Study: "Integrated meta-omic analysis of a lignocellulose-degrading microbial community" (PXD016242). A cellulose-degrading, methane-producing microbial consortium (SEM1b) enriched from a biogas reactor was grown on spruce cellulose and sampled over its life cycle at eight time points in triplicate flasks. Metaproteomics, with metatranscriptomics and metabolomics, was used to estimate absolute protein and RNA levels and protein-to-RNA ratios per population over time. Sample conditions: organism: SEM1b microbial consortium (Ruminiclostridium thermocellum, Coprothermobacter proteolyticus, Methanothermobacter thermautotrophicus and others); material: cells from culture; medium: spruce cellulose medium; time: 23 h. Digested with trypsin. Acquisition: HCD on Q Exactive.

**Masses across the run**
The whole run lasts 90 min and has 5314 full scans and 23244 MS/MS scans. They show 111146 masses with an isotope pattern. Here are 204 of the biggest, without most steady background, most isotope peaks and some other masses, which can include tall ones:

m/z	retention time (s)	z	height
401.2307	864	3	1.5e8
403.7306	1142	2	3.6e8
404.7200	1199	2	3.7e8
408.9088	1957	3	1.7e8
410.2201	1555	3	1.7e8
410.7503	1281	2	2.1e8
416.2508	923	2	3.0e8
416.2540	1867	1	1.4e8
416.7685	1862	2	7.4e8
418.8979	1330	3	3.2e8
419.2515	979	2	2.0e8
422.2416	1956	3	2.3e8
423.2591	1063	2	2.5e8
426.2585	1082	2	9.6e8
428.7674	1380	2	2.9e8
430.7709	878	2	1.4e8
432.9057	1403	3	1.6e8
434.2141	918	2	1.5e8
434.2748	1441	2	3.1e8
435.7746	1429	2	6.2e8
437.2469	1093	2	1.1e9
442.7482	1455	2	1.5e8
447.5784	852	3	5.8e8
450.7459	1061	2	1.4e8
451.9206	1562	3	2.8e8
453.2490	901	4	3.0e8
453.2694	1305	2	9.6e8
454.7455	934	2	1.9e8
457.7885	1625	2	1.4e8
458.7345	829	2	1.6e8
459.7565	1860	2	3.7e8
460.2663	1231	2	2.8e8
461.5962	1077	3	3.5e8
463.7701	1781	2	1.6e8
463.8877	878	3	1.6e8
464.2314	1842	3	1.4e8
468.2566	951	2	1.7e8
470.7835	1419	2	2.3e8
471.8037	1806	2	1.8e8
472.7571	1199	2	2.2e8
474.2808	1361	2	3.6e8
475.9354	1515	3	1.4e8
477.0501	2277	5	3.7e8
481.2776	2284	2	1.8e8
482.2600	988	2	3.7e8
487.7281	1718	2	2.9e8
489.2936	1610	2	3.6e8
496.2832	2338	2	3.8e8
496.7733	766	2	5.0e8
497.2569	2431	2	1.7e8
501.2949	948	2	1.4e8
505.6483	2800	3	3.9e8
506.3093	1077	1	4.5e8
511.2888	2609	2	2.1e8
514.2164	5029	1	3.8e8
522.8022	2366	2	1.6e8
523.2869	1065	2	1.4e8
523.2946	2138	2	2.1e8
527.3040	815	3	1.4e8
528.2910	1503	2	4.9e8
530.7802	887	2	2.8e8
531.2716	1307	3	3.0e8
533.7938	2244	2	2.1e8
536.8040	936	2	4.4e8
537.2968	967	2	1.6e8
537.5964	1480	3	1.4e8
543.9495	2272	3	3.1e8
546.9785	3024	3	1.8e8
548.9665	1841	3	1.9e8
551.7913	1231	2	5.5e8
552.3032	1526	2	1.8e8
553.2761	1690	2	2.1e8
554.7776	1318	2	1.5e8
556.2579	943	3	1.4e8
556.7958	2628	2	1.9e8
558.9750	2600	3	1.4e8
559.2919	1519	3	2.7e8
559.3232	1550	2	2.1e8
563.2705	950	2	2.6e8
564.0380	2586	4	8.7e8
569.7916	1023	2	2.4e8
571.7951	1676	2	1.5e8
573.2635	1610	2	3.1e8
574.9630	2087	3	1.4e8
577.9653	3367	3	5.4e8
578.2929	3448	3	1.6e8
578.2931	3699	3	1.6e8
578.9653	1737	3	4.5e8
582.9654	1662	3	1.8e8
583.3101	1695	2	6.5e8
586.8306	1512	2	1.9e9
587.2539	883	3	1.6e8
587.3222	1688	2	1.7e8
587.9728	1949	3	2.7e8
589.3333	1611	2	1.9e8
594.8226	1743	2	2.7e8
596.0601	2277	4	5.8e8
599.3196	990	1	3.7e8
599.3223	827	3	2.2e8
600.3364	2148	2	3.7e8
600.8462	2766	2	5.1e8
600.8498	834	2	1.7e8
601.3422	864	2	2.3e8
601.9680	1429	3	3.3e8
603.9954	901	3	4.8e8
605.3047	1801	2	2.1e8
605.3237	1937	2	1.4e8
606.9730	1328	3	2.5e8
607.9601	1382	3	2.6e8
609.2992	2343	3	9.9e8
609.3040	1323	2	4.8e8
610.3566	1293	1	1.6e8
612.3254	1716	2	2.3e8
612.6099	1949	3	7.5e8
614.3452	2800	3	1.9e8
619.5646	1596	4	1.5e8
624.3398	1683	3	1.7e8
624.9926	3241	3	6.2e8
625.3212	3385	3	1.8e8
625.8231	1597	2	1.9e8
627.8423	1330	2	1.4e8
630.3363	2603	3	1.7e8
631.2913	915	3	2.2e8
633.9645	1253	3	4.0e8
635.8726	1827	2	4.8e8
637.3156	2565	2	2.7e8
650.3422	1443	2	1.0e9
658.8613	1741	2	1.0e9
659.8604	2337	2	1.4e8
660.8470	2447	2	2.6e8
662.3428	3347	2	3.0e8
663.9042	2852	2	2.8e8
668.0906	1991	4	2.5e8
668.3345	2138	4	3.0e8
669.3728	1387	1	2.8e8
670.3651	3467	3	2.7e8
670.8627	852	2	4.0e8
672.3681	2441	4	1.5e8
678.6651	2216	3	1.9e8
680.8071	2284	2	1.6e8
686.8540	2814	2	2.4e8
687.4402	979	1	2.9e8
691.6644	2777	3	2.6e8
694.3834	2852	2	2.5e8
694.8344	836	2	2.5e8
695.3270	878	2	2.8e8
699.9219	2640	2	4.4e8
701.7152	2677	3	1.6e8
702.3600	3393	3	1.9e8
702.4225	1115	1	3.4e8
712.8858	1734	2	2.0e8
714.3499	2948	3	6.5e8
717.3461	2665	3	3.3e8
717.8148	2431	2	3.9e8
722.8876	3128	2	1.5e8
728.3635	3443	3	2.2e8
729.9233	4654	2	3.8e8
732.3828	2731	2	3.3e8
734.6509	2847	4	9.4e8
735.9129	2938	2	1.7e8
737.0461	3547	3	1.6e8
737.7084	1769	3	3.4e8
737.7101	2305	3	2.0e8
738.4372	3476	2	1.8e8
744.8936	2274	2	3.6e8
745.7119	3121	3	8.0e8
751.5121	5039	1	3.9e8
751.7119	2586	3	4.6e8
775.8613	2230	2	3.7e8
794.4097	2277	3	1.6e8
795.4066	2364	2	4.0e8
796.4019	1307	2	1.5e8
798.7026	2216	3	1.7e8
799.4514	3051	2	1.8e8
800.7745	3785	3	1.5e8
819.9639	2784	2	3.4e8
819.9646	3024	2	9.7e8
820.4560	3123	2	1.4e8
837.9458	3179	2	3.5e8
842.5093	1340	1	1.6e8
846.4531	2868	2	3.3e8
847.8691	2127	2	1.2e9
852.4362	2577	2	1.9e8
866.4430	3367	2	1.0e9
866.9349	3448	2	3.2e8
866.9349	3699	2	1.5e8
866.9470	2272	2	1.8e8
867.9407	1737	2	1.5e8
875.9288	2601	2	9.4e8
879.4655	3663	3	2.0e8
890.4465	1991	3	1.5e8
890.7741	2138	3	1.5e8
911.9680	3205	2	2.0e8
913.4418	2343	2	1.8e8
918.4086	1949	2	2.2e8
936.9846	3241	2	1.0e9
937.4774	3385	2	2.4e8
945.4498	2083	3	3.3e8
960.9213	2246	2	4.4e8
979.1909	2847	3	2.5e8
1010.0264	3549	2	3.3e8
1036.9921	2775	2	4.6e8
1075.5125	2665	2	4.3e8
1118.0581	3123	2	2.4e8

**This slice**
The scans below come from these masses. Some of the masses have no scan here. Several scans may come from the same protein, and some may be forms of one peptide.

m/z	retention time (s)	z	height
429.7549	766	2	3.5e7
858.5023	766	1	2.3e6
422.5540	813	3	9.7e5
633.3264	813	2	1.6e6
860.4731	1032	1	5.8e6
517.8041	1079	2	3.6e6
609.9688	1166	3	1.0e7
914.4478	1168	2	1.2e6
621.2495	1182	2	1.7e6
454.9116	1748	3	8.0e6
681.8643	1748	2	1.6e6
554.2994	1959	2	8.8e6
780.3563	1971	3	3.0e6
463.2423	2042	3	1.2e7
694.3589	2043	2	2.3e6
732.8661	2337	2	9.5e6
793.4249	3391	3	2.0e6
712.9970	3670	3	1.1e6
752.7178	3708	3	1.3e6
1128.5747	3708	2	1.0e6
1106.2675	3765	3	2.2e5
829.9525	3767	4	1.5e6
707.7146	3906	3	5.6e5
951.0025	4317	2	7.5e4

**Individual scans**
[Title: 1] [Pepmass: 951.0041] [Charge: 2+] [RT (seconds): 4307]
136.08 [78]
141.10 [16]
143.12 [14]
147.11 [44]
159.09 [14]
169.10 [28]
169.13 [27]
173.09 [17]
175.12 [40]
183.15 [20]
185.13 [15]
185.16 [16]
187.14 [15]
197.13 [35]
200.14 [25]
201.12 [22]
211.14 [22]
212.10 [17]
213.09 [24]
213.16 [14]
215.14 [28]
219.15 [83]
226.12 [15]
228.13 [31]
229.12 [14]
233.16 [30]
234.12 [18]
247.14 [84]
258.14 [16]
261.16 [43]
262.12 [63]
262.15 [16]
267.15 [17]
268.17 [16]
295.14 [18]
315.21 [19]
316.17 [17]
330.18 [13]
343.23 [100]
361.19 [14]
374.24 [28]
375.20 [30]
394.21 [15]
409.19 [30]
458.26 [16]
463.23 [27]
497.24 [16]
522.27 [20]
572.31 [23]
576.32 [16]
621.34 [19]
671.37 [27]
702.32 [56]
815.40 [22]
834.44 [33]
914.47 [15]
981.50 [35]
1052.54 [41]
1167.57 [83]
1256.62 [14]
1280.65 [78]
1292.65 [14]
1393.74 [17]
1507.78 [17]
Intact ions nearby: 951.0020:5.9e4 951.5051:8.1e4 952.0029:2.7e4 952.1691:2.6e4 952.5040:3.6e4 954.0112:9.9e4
Fragment assignments:
y1 +K 147.11
y3 +PV 343.23
y4 +N(deam) 458.26
y5 +N 572.31
y6 +V 671.37
y7 +Y 834.44
y8 +F 981.50
y9 +A 1052.54
y10 +D 1167.57
y11 +L 1280.65
y12 +L 1393.74
y13 +N 1507.78
b2 +VF 247.14
b3 +F 394.21
b5 +NL 621.34
a2 219.15
int PV-28 169.13
int PV 197.13
int NL-28 200.14
int LD-28 201.12
int N(deam)P 213.09
int NL 228.13
int LD 229.12
int FN-28 234.12
int FN 262.12
int FF-28 267.15
int FF 295.14
int FNL 375.20
int FFN 409.19
int FFNL 522.27
Imm-Y 136.08
Candidate sequences:
1. VFFNLLDAFYVNN(deam)PVK (confidence 0.98)

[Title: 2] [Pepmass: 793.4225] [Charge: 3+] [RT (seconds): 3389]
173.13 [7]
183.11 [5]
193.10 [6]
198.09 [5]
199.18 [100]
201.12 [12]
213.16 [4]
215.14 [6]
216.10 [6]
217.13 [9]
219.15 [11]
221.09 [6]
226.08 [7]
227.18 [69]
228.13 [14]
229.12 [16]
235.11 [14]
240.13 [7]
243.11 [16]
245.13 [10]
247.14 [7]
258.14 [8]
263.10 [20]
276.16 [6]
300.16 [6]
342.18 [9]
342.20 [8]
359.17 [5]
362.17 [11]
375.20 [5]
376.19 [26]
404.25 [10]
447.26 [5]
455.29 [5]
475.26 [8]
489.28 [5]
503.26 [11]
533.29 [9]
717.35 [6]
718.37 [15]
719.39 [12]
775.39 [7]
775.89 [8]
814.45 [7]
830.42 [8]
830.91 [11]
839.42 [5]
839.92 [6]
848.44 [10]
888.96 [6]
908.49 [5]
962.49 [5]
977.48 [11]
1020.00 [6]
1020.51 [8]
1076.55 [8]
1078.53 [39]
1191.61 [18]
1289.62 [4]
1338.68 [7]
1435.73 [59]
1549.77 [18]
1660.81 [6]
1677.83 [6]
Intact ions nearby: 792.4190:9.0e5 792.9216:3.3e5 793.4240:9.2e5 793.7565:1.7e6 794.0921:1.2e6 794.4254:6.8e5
Fragment assignments:
y2 +EK 276.16
y3 +K 404.25
y4 +E 533.29
y6 +SV 719.39
y7 +E 848.44
y8 +E 977.48
y9 +T 1078.53
y10 +I 1191.61
y11 +F 1338.68
y12 +P 1435.73
y12^2+ 718.37
y13 +N 1549.77
y13^2+ 775.39
y14 +Q 1677.83
y14^2+ 839.42
y15^2+ +V 888.96
y16^2+ +F 962.49
y17^2+ +D 1020.00
y18^2+ +L 1076.55
b2 +LL 227.18
b4 +LD 455.29
y2-18 258.14
y14-17 1660.81
y14-17^2+ 830.91
a2 199.18
int LD-28 201.12
int IT 215.14
int PF-28 217.13
int FV-28 219.15
int VQ 228.13
int LD 229.12
int DF-28 235.11
int QN 243.11
int PF 245.13
int FV 247.14
int DF 263.10
int VQN 342.18
int LLD 342.20
int NPF 359.17
int DFV 362.17
int FVQ 375.20
int LDF 376.19
int LDFV 475.26
y13^2+ 13C 775.89
y14^2+ 13C 839.92
y17^2+ 13C 1020.51
Candidate sequences:
1. LLLDFVQNPFITEESVEKEK (confidence 0.99)

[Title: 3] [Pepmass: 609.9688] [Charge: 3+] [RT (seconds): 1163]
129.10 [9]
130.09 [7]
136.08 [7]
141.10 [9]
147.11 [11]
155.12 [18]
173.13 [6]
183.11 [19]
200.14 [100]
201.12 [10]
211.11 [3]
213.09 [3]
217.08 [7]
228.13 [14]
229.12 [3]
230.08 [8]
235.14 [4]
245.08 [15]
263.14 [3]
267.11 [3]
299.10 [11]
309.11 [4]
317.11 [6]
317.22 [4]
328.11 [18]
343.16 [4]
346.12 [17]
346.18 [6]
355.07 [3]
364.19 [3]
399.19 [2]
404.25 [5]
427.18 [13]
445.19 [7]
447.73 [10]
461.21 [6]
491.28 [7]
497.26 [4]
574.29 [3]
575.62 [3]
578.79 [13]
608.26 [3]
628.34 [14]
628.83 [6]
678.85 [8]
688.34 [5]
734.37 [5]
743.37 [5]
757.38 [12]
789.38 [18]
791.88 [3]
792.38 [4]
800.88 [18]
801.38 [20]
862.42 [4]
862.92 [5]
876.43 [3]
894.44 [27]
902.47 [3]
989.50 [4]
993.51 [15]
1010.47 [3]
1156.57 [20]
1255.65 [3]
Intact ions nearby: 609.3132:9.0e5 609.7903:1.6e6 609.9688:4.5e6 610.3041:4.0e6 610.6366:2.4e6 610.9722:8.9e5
Fragment assignments:
y1 +K 147.11
y3 +GL 317.22
y4 +S 404.25
y5 +S 491.28
y6 +H 628.34
y7 +E 757.38
y8 +H 894.44
y8^2+ 447.73
y9 +V 993.51
y9^2+ 497.26
y10 +Y 1156.57
y10^2+ 578.79
y11 +V 1255.65
y12^2+ +T 678.85
y13^2+ +E 743.37
y14^2+ +D 800.88
b2 +NI 228.13
b3 +D 343.16
y1-18 129.10
y1-17 130.09
y8-18 876.43
y13-18^2+ 734.37
y14-18^2+ 791.88
y14-17^2+ 792.38
b2-17 211.11
a2 200.14
int TV-28 173.13
int TV-18 183.11
int TV 201.12
int DE-28 217.08
int ID 229.12
int VY-28 235.14
int DE 245.08
int VY 263.14
int HE 267.11
int DET-18 328.11
int DET 346.12
int TVY 364.19
int DETV 445.19
Imm-Y 136.08
y14^2+ 13C 801.38
Candidate sequences:
1. NIDETVYVHEHSSGLK (confidence 0.99)
Probable co-eluting peptide: DNSITNIDNGR (2+), giving b2 230.08, b3 317.11, y3 346.18, y4 461.21, y5 574.29, y6 688.34, y7 789.38, y8 902.47, y9 989.50

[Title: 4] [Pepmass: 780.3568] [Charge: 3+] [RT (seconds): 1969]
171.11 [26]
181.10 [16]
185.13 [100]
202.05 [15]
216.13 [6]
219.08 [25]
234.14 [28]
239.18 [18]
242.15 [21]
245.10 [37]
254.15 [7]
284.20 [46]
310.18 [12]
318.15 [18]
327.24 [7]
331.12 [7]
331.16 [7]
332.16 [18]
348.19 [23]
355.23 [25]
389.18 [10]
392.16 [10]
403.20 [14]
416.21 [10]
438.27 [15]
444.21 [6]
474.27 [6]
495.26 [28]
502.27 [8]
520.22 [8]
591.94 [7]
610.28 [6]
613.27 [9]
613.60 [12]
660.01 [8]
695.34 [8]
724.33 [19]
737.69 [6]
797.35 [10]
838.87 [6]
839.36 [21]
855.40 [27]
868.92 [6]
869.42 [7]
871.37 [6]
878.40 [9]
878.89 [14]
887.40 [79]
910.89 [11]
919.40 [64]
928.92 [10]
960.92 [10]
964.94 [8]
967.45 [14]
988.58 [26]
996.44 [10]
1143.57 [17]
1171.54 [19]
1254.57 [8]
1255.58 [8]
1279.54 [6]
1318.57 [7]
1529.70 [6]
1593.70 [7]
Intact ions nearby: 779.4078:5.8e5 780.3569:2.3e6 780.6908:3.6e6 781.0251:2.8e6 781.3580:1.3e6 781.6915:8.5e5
Fragment assignments:
y2 +SK 234.14
y3 +N 348.19
y4 +F 495.26
y5 +D 610.28
y6 +N 724.33
y7 +D 839.36
y8 +K 967.45
y10 +GF 1171.54
y11 +M(ox) 1318.57
y13 +FQ 1593.70
y13^2+ 797.35
b2 +LA 185.13
b3 +V 284.20
b4 +A 355.23
b17^2+ 996.44
y2-18 216.13
y3-17 331.16
y11-64 1254.57
y13-64 1529.70
a4 327.24
int AVA 242.15
y11-64 13C 1255.58
Candidate sequences:
1. LAVAMPM(diox)FQM(ox)GFKDNDFNSK (confidence 0.60)
2. LAVAM(diox)PMFQM(ox)GFKDNDFNSK (confidence 0.30)
The fragments leave the site open.

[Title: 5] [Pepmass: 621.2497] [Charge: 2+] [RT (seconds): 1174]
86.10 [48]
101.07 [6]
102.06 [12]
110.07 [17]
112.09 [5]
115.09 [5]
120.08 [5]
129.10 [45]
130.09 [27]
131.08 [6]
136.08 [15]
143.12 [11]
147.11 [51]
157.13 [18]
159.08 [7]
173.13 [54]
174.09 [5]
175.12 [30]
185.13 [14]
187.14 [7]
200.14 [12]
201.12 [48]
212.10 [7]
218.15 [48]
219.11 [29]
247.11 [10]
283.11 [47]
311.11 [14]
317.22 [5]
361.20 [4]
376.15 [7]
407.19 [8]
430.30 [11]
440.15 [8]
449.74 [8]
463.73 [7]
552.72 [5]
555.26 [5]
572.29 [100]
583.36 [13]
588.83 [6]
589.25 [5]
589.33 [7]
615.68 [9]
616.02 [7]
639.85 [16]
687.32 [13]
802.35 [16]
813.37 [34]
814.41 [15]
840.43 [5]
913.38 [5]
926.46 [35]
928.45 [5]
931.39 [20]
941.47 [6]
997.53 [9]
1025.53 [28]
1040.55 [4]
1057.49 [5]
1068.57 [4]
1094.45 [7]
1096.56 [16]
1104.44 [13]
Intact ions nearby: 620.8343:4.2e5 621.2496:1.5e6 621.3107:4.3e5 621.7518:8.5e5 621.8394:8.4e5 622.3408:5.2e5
Fragment assignments:
y1 +R 175.12
y2 +W 361.20
y4 +PN 572.29
y5 +D 687.32
y6 +D 802.35
y7 +E 931.39
y8 +Y 1094.45
b2 +M(ox)Y 311.11
b3 +E 440.15
y4-17 555.26
y7-18 913.38
b2-64 247.11
b3-64 376.15
a2 283.11
prec-64^2+ 589.25
Imm-E 102.06
Imm-R-17 112.09
Imm-Y 136.08
Candidate sequences:
1. M(ox)YEDDPNWR (confidence 0.99)

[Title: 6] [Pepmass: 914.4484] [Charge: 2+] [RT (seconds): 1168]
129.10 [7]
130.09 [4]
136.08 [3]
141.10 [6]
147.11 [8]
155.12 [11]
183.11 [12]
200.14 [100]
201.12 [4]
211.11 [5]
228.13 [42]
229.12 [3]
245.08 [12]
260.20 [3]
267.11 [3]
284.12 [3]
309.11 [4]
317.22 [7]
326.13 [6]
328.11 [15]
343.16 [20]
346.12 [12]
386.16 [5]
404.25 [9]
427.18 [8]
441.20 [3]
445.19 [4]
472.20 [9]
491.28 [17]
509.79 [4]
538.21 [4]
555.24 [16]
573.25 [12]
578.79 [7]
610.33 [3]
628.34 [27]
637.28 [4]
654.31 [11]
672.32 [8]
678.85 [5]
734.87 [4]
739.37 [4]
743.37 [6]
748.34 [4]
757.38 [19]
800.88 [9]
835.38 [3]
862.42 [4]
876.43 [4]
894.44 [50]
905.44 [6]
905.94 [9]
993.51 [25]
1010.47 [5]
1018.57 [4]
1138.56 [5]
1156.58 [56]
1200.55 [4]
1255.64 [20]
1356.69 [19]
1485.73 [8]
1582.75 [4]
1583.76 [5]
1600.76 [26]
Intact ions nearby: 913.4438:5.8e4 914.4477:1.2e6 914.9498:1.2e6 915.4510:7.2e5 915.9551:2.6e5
The same neutral mass as scan 3, in a different charge state and at about the same time. Recurring here: that scan's y8, y9, y10, y10^2+, y11, y12^2+, y13^2+ and y14^2+.
Fragment assignments:
y1 +K 147.11
y2 +L 260.20
y3 +G 317.22
y4 +S 404.25
y5 +S 491.28
y6 +H 628.34
y7 +E 757.38
y8 +H 894.44
y9 +V 993.51
y10 +Y 1156.58
y10^2+ 578.79
y11 +V 1255.64
y12 +T 1356.69
y12^2+ 678.85
y13 +E 1485.73
y13^2+ 743.37
y14 +D 1600.76
y14^2+ 800.88
b2 +NI 228.13
b3 +D 343.16
b4 +E 472.20
b5 +T 573.25
b6 +V 672.32
b7 +Y 835.38
b10 +VHE 1200.55
y1-18 129.10
y1-17 130.09
y6-18 610.33
y7-18 739.37
y8-18 876.43
y10-18 1138.56
y14-18 1582.75
b2-17 211.11
b3-17 326.13
b5-18 555.24
b6-18 654.31
a2 200.14
prec-18^2+ 905.44
prec-17^2+ 905.94
int TV-18 183.11
int TV 201.12
int ID 229.12
int DE 245.08
int HE 267.11
int DET-18 328.11
int DET 346.12
int DETV 445.19
Imm-Y 136.08
y14-18 13C 1583.76
Candidate sequences:
1. NIDETVYVHEHSSGLK (confidence 0.99)

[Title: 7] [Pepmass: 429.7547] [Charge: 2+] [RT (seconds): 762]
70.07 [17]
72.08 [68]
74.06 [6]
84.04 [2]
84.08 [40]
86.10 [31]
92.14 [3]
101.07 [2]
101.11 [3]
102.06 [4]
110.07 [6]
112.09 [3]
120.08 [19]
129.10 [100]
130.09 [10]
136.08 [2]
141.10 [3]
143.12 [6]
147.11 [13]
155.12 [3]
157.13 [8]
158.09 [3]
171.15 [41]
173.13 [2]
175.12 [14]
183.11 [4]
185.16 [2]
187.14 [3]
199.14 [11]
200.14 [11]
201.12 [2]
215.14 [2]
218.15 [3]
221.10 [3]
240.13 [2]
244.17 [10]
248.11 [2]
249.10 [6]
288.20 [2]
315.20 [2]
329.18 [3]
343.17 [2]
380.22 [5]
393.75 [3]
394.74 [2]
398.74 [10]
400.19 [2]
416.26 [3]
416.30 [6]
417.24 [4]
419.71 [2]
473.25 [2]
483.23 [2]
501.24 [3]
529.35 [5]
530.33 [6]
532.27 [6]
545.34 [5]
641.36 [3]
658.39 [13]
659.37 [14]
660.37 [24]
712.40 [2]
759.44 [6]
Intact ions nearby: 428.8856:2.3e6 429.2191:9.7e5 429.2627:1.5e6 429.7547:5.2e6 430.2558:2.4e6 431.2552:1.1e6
Fragment assignments:
y1 +K 147.11
y3 +IR 416.30
y4 +E 545.34
y5 +D 660.37
y6 +V 759.44
y6^2+ 380.22
b2 +VV 199.14
b6 712.40
y1-18 129.10
y1-17 130.09
a2 171.15
Imm-V 72.08
Imm-E-18 84.04
Imm-K-17 84.08
Imm-L/I 86.10
Imm-K 101.11
Imm-E 102.06
Imm-R-17 112.09
Candidate sequences:
1. VVDEIRK (confidence 0.98)

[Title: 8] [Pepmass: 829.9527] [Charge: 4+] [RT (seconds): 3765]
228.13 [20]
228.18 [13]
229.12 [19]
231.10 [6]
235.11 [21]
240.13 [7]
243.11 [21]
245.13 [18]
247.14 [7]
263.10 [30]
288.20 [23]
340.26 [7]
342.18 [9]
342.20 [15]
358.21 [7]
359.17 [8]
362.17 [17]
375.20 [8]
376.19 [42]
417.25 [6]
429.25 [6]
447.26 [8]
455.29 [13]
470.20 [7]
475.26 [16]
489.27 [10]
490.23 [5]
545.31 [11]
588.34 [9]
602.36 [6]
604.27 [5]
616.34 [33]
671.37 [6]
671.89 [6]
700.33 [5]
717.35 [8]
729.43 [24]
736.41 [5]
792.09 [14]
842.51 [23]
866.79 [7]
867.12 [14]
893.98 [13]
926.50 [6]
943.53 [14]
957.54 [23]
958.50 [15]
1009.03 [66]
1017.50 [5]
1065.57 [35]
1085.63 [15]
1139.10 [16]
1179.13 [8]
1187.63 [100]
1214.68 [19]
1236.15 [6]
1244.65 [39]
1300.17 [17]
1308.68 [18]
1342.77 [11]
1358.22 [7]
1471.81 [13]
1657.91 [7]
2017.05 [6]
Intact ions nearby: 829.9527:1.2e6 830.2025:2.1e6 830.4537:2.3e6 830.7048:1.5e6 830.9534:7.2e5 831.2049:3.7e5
Compared with scan 2, this peptide measures about 938.54 Da heavier. The peaks in common include that scan's b4. Shifted by that mass: that scan's y2 to 1214.68 (y10 here), y3 to 1342.77 (y11 here), y4 to 1471.81 (y12 here), y6 to 1657.91 (y14 here), y9 to 2017.05 (y17 here).
Fragment assignments:
y2 +IR 288.20
y3 +E 417.25
y4 +Q 545.31
y5 +A 616.34
y6 +I 729.43
y7 +I 842.51
y8 +D 957.54
y9 +K 1085.63
y10 +E 1214.68
y11 +K 1342.77
y11^2+ 671.89
y12 +E 1471.81
y12^2+ 736.41
y14 +SV 1657.91
y15^2+ +E 893.98
y16^2+ +E 958.50
y17 +T 2017.05
y17^2+ 1009.03
y18^2+ +I 1065.57
y19^2+ +F 1139.10
y20^3+ +P 792.09
y21^2+ +N 1244.65
y22^2+ +Q 1308.68
y23^2+ +V 1358.22
b3 +LLL 340.26
b4 +D 455.29
b5 +F 602.36
b8 +VQN 943.53
y20-17^2+ 1179.13
y21-17^2+ 1236.15
y22-17^2+ 1300.17
b8-17 926.50
int VQ 228.13
int LD 229.12
int TE 231.10
int DF-28 235.11
int QN 243.11
int PF 245.13
int FV 247.14
int DF 263.10
int VQN 342.18
int LLD 342.20
int PFI 358.21
int NPF 359.17
int DFV 362.17
int FVQ 375.20
int LDF 376.19
int LDFV 475.26
int LLDF 489.27
int DFVQ 490.23
Candidate sequences:
1. LLLDFVQNPFITEESVEKEKDIIAQEIR (confidence 0.99)

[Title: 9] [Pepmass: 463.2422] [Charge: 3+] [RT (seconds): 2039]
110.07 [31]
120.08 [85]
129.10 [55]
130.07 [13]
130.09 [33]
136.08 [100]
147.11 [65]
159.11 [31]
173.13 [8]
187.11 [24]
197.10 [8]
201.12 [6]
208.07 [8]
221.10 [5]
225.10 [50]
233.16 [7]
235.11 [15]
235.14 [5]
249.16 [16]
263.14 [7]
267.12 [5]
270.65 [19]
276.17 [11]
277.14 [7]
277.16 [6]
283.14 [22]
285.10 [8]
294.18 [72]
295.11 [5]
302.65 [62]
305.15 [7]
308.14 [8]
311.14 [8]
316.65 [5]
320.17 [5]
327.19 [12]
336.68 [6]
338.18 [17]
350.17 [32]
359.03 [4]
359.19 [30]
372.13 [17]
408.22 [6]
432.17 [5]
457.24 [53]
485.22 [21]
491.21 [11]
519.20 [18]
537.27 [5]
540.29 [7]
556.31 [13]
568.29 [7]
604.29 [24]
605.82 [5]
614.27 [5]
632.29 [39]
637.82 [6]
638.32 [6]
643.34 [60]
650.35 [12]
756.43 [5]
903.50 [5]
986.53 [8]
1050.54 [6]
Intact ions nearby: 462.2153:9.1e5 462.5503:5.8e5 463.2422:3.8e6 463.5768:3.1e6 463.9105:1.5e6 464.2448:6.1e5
Fragment assignments:
y1 +K 147.11
y2 +F 294.18
y3 +Y 457.24
y4 +V 556.31
y5 +S 643.34
y6 +I 756.43
y7 +F 903.50
y8 +M(ox) 1050.54
y10^2+ +SH 637.82
b2 +IS 201.12
b3 +H 338.18
b4 +M(ox) 485.22
b5 +F 632.29
b5^2+ 316.65
y1-18 129.10
y1-17 130.09
y2-18 276.17
y2-17 277.16
y8-64 986.53
y10-64^2+ 605.82
b3-18 320.17
b5-64 568.29
b5-18 614.27
a2 173.13
a5 604.29
int SV-28 159.11
int SV 187.11
int SH-28 197.10
int SH 225.10
int VY-28 235.14
int VY 263.14
int M(ox)F-28 267.12
int YF-28 283.14
int HM(ox) 285.10
int M(ox)F 295.11
int YF 311.14
int SVY 350.17
int SHM(ox) 372.13
int HM(ox)F 432.17
int SHM(ox)F 519.20
Imm-H 110.07
Imm-F 120.08
Imm-Y 136.08
y10^2+ 13C 638.32
Candidate sequences:
1. ISHM(ox)FISVYFK (confidence 0.99)

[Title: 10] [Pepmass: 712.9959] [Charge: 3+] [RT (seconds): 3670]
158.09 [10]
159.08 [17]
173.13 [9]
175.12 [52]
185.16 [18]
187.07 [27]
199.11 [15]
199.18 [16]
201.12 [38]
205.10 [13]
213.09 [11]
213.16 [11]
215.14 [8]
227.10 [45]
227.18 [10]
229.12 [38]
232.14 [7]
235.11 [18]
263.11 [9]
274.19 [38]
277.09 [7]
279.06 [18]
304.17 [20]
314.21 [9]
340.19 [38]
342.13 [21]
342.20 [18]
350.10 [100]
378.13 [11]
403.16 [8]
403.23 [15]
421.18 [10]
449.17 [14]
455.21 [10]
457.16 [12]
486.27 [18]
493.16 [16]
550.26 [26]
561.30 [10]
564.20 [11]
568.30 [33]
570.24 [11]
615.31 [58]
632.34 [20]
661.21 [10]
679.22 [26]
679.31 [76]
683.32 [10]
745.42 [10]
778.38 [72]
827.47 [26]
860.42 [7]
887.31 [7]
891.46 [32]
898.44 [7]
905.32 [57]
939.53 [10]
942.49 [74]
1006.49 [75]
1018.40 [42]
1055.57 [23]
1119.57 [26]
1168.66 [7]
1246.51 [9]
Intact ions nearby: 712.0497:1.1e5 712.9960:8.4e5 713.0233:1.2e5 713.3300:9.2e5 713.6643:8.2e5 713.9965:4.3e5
Fragment assignments:
y1 +R 175.12
y2 +V 274.19
y3 +E 403.23
y4 +M(ox) 550.26
y5 +E 679.31
y6 +V 778.38
y7 +L 891.46
y8 +D 1006.49
y9 +I 1119.57
b2 +AD 187.07
b8 905.32
b9 +L 1018.40
b11 +ID 1246.51
y1-17 158.09
y4-64 486.27
y5-64 615.31
y7-64 827.47
y8-64 942.49
y9-64 1055.57
y10-64 1168.66
b8-18 887.31
a2 159.08
int LID 342.20
Candidate sequences:
1. ADMVDDEELIDLVEM(ox)EVR (confidence 0.75)

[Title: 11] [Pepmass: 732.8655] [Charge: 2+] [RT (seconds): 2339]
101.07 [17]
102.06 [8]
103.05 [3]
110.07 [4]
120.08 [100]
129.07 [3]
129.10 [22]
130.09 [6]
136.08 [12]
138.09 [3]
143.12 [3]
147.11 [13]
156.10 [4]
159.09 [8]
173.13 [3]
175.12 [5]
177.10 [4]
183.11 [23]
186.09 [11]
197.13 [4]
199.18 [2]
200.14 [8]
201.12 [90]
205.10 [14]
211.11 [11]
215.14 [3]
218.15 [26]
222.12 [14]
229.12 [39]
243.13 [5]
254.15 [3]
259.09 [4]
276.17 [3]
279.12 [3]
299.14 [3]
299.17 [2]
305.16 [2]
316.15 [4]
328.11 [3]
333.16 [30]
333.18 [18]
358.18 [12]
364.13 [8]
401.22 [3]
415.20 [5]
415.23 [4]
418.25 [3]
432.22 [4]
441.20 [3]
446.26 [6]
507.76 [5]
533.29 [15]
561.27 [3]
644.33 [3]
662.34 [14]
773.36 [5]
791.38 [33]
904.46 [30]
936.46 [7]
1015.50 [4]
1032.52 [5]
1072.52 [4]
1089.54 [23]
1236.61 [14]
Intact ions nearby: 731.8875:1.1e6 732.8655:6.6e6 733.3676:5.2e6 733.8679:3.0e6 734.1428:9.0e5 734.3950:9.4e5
Fragment assignments:
y1 +K 147.11
y2 +A 218.15
y3 +D 333.18
y4 +I 446.26
y5 +S 533.29
y6 +E 662.34
y7 +E 791.38
y8 +I 904.46
y9 +Q 1032.52
y10 +G 1089.54
y11 +F 1236.61
b2 +EV 229.12
b5 +FGQ 561.27
y1-18 129.10
y1-17 130.09
y2-18 200.14
y3-17 316.15
y6-18 644.33
y7-18 773.36
y9-17 1015.50
y9-18^2+ 507.76
y10-17 1072.52
b2-18 211.11
b3-18 358.18
b4-18 415.20
a1 102.06
a2 201.12
int FG-28 177.10
int GQ 186.09
int FG 205.10
int IE-28 215.14
int IE 243.13
int EE 259.09
int GQI 299.17
int FGQ 333.16
int VFGQ 432.22
Imm-Q 101.07
Imm-F 120.08
Candidate sequences:
1. EVFGQIEESIDAK (confidence 0.99)

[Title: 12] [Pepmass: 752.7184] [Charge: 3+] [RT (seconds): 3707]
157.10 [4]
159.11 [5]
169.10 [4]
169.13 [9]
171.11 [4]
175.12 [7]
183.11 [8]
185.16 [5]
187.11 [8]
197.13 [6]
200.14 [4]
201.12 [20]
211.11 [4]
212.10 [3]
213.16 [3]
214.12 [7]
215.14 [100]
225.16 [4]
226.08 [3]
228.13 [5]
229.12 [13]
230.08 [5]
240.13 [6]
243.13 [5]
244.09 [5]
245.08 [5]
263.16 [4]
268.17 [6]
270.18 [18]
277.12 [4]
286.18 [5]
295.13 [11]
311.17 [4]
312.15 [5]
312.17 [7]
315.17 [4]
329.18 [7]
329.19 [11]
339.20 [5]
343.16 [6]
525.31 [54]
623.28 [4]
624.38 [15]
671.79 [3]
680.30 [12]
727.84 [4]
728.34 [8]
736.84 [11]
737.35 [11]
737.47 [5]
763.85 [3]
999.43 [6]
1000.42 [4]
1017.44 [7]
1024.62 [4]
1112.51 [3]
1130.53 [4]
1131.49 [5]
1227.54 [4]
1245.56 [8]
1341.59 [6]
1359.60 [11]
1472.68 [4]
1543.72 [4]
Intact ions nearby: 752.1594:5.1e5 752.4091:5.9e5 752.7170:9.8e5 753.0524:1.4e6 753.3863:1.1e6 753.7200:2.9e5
Fragment assignments:
y2 +PV 215.14
y3 +N 329.18
b2 +EV 229.12
b8 1017.44
b9 +L 1130.53
b10 +D 1245.56
b10^2+ 623.28
b11 +N 1359.60
b11^2+ 680.30
b12 +L 1472.68
b12^2+ 736.84
b13 +A 1543.72
y2-18 197.13
y3-18 311.17
y3-17 312.15
b2-18 211.11
b8-18 999.43
b8-17 1000.42
b9-18 1112.51
b10-18 1227.54
b11-18 1341.59
b11-17^2+ 671.79
b12-18^2+ 727.84
b12-17^2+ 728.34
b13-17^2+ 763.85
a2 201.12
int VS-28 159.11
int VS-18 169.10
int AV 171.11
int VS 187.11
int NL-28 200.14
int NP 212.10
int VN 214.12
int EN-18 226.08
int NL 228.13
int DN 230.08
int EN 244.09
int VSV-18 268.17
int FE 277.12
int VSV 286.18
int NLD 343.16
b12^2+ 13C 737.35
Candidate sequences:
1. EVFENHFNLDNLAVSVVNPV (confidence 0.90)
Probable co-eluting peptide: GVLVGLTEIGEVHSYIIDENEIVPVPGR (4+), giving b2 157.10, y1 175.12, b3 270.18, y3 329.19, y5 525.31, y6 624.38, y7 737.47

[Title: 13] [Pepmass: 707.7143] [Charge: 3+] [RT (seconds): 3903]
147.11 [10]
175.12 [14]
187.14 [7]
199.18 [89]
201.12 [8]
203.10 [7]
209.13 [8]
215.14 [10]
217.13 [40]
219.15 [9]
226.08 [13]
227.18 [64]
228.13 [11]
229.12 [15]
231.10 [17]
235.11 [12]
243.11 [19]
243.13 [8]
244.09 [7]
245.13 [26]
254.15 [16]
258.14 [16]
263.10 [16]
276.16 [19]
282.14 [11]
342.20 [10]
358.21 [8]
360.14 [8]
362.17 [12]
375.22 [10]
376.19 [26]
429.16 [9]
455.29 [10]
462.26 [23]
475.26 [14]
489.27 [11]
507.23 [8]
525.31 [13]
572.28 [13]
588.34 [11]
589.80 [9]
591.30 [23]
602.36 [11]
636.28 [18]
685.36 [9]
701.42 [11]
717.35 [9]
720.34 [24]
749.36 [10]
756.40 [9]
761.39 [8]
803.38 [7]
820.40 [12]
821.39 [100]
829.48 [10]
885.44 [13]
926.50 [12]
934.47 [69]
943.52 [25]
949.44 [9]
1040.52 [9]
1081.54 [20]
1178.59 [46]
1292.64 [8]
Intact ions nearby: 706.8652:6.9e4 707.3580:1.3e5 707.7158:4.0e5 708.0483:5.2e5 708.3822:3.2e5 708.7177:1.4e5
Relative to scan 2, the neutral mass is about 257.12 Da lighter. The peaks in common include scan 2's b2, b4 and y2. Shifted by that mass: scan 2's y6 to 462.26 (y4 here), y7 to 591.30 (y5 here), y8 to 720.34 (y6 here), y9 to 821.39 (y7 here), y10 to 934.47 (y8 here).
Fragment assignments:
y1 +K 147.11
y2 +E 276.16
y3 +V 375.22
y4 +S 462.26
y5 +E 591.30
y6 +E 720.34
y7 +T 821.39
y8 +I 934.47
y9 +F 1081.54
y10 +P 1178.59
y10^2+ 589.80
y11 +N 1292.64
b2 +LL 227.18
b4 +LD 455.29
b5 +F 602.36
b6 +V 701.42
b7 +Q 829.48
b8 +N 943.52
y2-18 258.14
y7-18 803.38
b8-17 926.50
a2 199.18
int IT-28 187.14
int LD-28 201.12
int TE-28 203.10
int IT 215.14
int PF-28 217.13
int VQ 228.13
int LD 229.12
int TE 231.10
int DF-28 235.11
int QN 243.11
int PF 245.13
int DF 263.10
int LLD 342.20
int PFI 358.21
int TEE 360.14
int DFV 362.17
int LDF 376.19
int LDFV 475.26
int LLDF 489.27
int PFITEE 717.35
Candidate sequences:
1. LLLDFVQNPFITEESVEK (confidence 0.99)

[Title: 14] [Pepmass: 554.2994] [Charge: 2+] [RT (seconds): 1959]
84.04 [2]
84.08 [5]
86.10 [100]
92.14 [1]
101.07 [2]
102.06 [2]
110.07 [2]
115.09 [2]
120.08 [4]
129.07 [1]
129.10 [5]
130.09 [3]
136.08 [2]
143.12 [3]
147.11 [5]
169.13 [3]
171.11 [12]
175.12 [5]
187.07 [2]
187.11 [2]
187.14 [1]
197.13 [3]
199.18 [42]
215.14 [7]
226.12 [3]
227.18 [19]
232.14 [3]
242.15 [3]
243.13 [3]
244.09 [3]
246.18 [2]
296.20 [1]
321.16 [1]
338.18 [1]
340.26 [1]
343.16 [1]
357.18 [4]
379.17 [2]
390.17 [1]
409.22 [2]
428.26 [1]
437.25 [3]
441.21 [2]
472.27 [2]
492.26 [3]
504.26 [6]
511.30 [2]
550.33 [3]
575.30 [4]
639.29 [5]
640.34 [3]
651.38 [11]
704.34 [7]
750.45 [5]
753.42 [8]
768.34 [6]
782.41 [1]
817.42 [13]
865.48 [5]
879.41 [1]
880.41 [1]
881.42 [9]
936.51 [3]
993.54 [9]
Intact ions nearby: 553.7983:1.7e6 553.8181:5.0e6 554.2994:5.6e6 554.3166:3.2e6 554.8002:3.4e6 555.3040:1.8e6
Fragment assignments:
y1 +R 175.12
y2 +G 232.14
y3 +M(ox) 379.17
y4 +I 492.26
y5 +M(ox) 639.29
y6 +E 768.34
y7 +L 881.42
y7^2+ 441.21
b2 +LI 227.18
b3 +L 340.26
y4-64 428.26
y5-64 575.30
y6-64 704.34
y7-64 817.42
y7-64^2+ 409.22
a2 199.18
int LE-28 215.14
int LE 243.13
int LEM(ox) 390.17
Imm-E-18 84.04
Imm-L/I 86.10
Imm-E 102.06
Candidate sequences:
1. LILEM(ox)IM(ox)GR (confidence 0.99)

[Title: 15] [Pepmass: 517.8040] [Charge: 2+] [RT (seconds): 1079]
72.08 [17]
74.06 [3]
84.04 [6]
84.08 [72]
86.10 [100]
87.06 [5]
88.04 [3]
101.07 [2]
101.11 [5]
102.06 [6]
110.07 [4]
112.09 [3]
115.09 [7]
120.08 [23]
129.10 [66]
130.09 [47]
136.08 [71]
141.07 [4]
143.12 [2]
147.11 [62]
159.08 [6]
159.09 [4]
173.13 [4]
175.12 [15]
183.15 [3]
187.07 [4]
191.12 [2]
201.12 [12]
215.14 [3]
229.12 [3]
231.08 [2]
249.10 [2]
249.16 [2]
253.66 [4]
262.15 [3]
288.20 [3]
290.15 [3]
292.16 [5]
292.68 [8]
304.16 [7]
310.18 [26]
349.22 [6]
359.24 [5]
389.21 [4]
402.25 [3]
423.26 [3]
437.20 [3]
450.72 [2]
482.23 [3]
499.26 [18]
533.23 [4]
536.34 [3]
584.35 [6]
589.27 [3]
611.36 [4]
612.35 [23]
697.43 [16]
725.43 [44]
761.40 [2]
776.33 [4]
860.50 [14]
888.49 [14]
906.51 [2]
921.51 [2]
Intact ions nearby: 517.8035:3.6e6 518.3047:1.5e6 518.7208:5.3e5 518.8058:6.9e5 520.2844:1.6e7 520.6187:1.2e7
Fragment assignments:
y1 +K 147.11
y2 +Y 310.18
y3 +L 423.26
y4 +I 536.34
y7 +NRD 921.51
b4 499.26
b5 +I 612.35
b6 +L 725.43
b7 +Y 888.49
y1-18 129.10
y1-17 130.09
y2-18 292.16
b4-17 482.23
a5 584.35
a6 697.43
a7 860.50
int DI-28 201.12
int DI 229.12
Imm-K-17 84.08
Imm-L/I 86.10
Imm-N 87.06
Imm-D 88.04
Imm-K 101.11
Imm-R-17 112.09
Imm-Y 136.08
Candidate sequences:
1. INRDILYK (confidence 0.99)

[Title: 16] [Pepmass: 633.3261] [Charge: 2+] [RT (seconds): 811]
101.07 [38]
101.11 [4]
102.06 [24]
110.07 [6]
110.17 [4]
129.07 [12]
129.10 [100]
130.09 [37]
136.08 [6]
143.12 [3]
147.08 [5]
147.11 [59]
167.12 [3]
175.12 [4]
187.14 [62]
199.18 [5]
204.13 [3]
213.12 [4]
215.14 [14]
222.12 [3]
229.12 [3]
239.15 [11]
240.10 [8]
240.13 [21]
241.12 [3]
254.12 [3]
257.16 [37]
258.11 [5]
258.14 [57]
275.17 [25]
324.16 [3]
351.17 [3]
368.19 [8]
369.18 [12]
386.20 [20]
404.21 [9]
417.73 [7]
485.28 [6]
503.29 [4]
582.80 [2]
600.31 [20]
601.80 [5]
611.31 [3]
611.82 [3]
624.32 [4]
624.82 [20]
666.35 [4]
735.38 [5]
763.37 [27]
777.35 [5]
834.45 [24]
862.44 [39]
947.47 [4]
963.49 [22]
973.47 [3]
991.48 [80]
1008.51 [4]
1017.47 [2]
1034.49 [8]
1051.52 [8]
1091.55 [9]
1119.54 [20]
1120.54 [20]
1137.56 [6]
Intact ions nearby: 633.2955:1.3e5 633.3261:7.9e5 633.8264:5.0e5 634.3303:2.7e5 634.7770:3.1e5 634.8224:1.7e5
Fragment assignments:
y1 +K 147.11
y2 +Q 275.17
y3 +E 404.21
y4 +V 503.29
y5 +Y 666.35
y8 +NRD 1051.52
y9^2+ +I 582.80
b2 +TI 215.14
b4 +NR 485.28
b5 +D 600.31
b6 +Y 763.37
b7 +V 862.44
b8 +E 991.48
b9 +Q 1119.54
y1-18 129.10
y1-17 130.09
y2-18 257.16
y2-17 258.14
y3-18 386.20
y8-17 1034.49
b8-18 973.47
a2 187.14
a6 735.38
a7 834.45
a8 963.49
a9 1091.55
prec-18^2+ 624.32
prec-17^2+ 624.82
int VE 229.12
int EQ-18 240.10
int EQ 258.11
Imm-Q 101.07
Imm-K 101.11
Imm-E 102.06
Imm-Y 136.08
b9 13C 1120.54
Candidate sequences:
1. TINRDYVEQK (confidence 0.90)

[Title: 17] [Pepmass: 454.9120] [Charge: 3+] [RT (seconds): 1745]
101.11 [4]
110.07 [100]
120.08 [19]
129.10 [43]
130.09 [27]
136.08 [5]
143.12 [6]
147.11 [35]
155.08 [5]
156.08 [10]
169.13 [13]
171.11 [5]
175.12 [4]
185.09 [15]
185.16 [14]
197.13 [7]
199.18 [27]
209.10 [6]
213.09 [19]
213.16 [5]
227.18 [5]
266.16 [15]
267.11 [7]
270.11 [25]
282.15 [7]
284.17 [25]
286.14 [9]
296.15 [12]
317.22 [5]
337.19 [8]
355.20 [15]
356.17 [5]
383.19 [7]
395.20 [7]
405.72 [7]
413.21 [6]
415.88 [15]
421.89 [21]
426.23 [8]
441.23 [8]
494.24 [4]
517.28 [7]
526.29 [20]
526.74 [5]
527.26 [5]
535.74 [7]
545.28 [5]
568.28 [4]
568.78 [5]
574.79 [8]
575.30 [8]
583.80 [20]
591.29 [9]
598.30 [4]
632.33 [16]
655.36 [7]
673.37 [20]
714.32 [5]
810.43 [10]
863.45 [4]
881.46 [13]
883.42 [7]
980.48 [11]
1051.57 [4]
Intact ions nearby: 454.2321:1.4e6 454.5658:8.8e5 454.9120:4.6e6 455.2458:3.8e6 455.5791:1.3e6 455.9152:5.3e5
Fragment assignments:
y1 +K 147.11
y2 +H 284.17
y3 +E 413.21
y5 +FL 673.37
y5^2+ 337.19
y6 +H 810.43
y6^2+ 405.72
y7 +A 881.46
y7^2+ 441.23
y9 +GI 1051.57
y10^2+ +D 583.80
y11^2+ +P 632.33
y11^3+ 421.89
b2 +VP 197.13
y1-18 129.10
y1-17 130.09
y2-18 266.16
y3-18 395.20
y5-18 655.36
y7-18 863.45
y9-18^2+ 517.28
y10-18^2+ 574.79
a2 169.13
int GI-28 143.12
int GI 171.11
int PD-28 185.09
int AH 209.10
int PD 213.09
int EH 267.11
int PDG 270.11
int DGI 286.14
int AHF 356.17
int PDGI 383.19
int HFLE 527.26
int PDGIAH 591.29
Imm-K 101.11
Imm-H 110.07
Imm-F 120.08
y10-18^2+ 13C 575.30
Candidate sequences:
1. VPDGIAHFLEHK (confidence 0.99)

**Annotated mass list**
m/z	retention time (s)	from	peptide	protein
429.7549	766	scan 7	VVDEIRK	Peptidase M16 domain protein (A3DE38)
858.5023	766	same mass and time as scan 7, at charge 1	VVDEIRK	Peptidase M16 domain protein (A3DE38)
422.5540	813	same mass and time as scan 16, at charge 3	TINRDYVEQK	Peptidase M16 domain protein (A3DE38)
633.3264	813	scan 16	TINRDYVEQK	Peptidase M16 domain protein (A3DE38)
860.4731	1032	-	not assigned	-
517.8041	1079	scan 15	INRDILYK	Peptidase M16 domain protein (A3DE38)
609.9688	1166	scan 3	NIDETVYVHEHSSGLK	Peptidase M16 domain protein (A3DE38)
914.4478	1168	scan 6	NIDETVYVHEHSSGLK	Peptidase M16 domain protein (A3DE38)
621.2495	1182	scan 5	M(ox)YEDDPNWR	Peptidase M16 domain protein (A3DE38)
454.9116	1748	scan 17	VPDGIAHFLEHK	Peptidase M16 domain protein (A3DE38)
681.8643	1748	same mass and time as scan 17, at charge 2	VPDGIAHFLEHK	Peptidase M16 domain protein (A3DE38)
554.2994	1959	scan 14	LILEM(ox)IM(ox)GR	Peptidase M16 domain protein (A3DE38)
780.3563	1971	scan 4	LAVAMPM(diox)FQM(ox)GFKDNDFNSK (site uncertain)	Peptidase M16 domain protein (A3DE38)
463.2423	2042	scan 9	ISHM(ox)FISVYFK	Peptidase M16 domain protein (A3DE38)
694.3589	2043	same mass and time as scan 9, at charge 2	ISHM(ox)FISVYFK	Peptidase M16 domain protein (A3DE38)
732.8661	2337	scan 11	EVFGQIEESIDAK	Peptidase M16 domain protein (A3DE38)
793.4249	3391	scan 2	LLLDFVQNPFITEESVEKEK	Peptidase M16 domain protein (A3DE38)
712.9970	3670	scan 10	ADMVDDEELIDLVEM(ox)EVR (uncertain)	-
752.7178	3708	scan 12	EVFENHFNLDNLAVSVVNPV	Peptidase M16 domain protein (A3DE38)
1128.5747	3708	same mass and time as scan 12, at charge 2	EVFENHFNLDNLAVSVVNPV	Peptidase M16 domain protein (A3DE38)
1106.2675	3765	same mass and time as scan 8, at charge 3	LLLDFVQNPFITEESVEKEKDIIAQEIR	Peptidase M16 domain protein (A3DE38)
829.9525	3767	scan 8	LLLDFVQNPFITEESVEKEKDIIAQEIR	Peptidase M16 domain protein (A3DE38)
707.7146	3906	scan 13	LLLDFVQNPFITEESVEK	Peptidase M16 domain protein (A3DE38)
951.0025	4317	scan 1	VFFNLLDAFYVNN(deam)PVK	Peptidase M16 domain protein (A3DE38)

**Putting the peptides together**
- Scans 1, 2, 3, 4, 5, 6, 7, 8, 9, 11, 12, 13, 14, 15, 16 and 17: 15 peptides of Peptidase M16 domain protein (Cthe_0985, A3DE38, Acetivibrio thermocellus). These scans cover residues 10-25, 63-74, 119-171, 184-191, 214-226, 242-271, 284-292, 339-345, 377-387 and 408-427 of its 427 residues.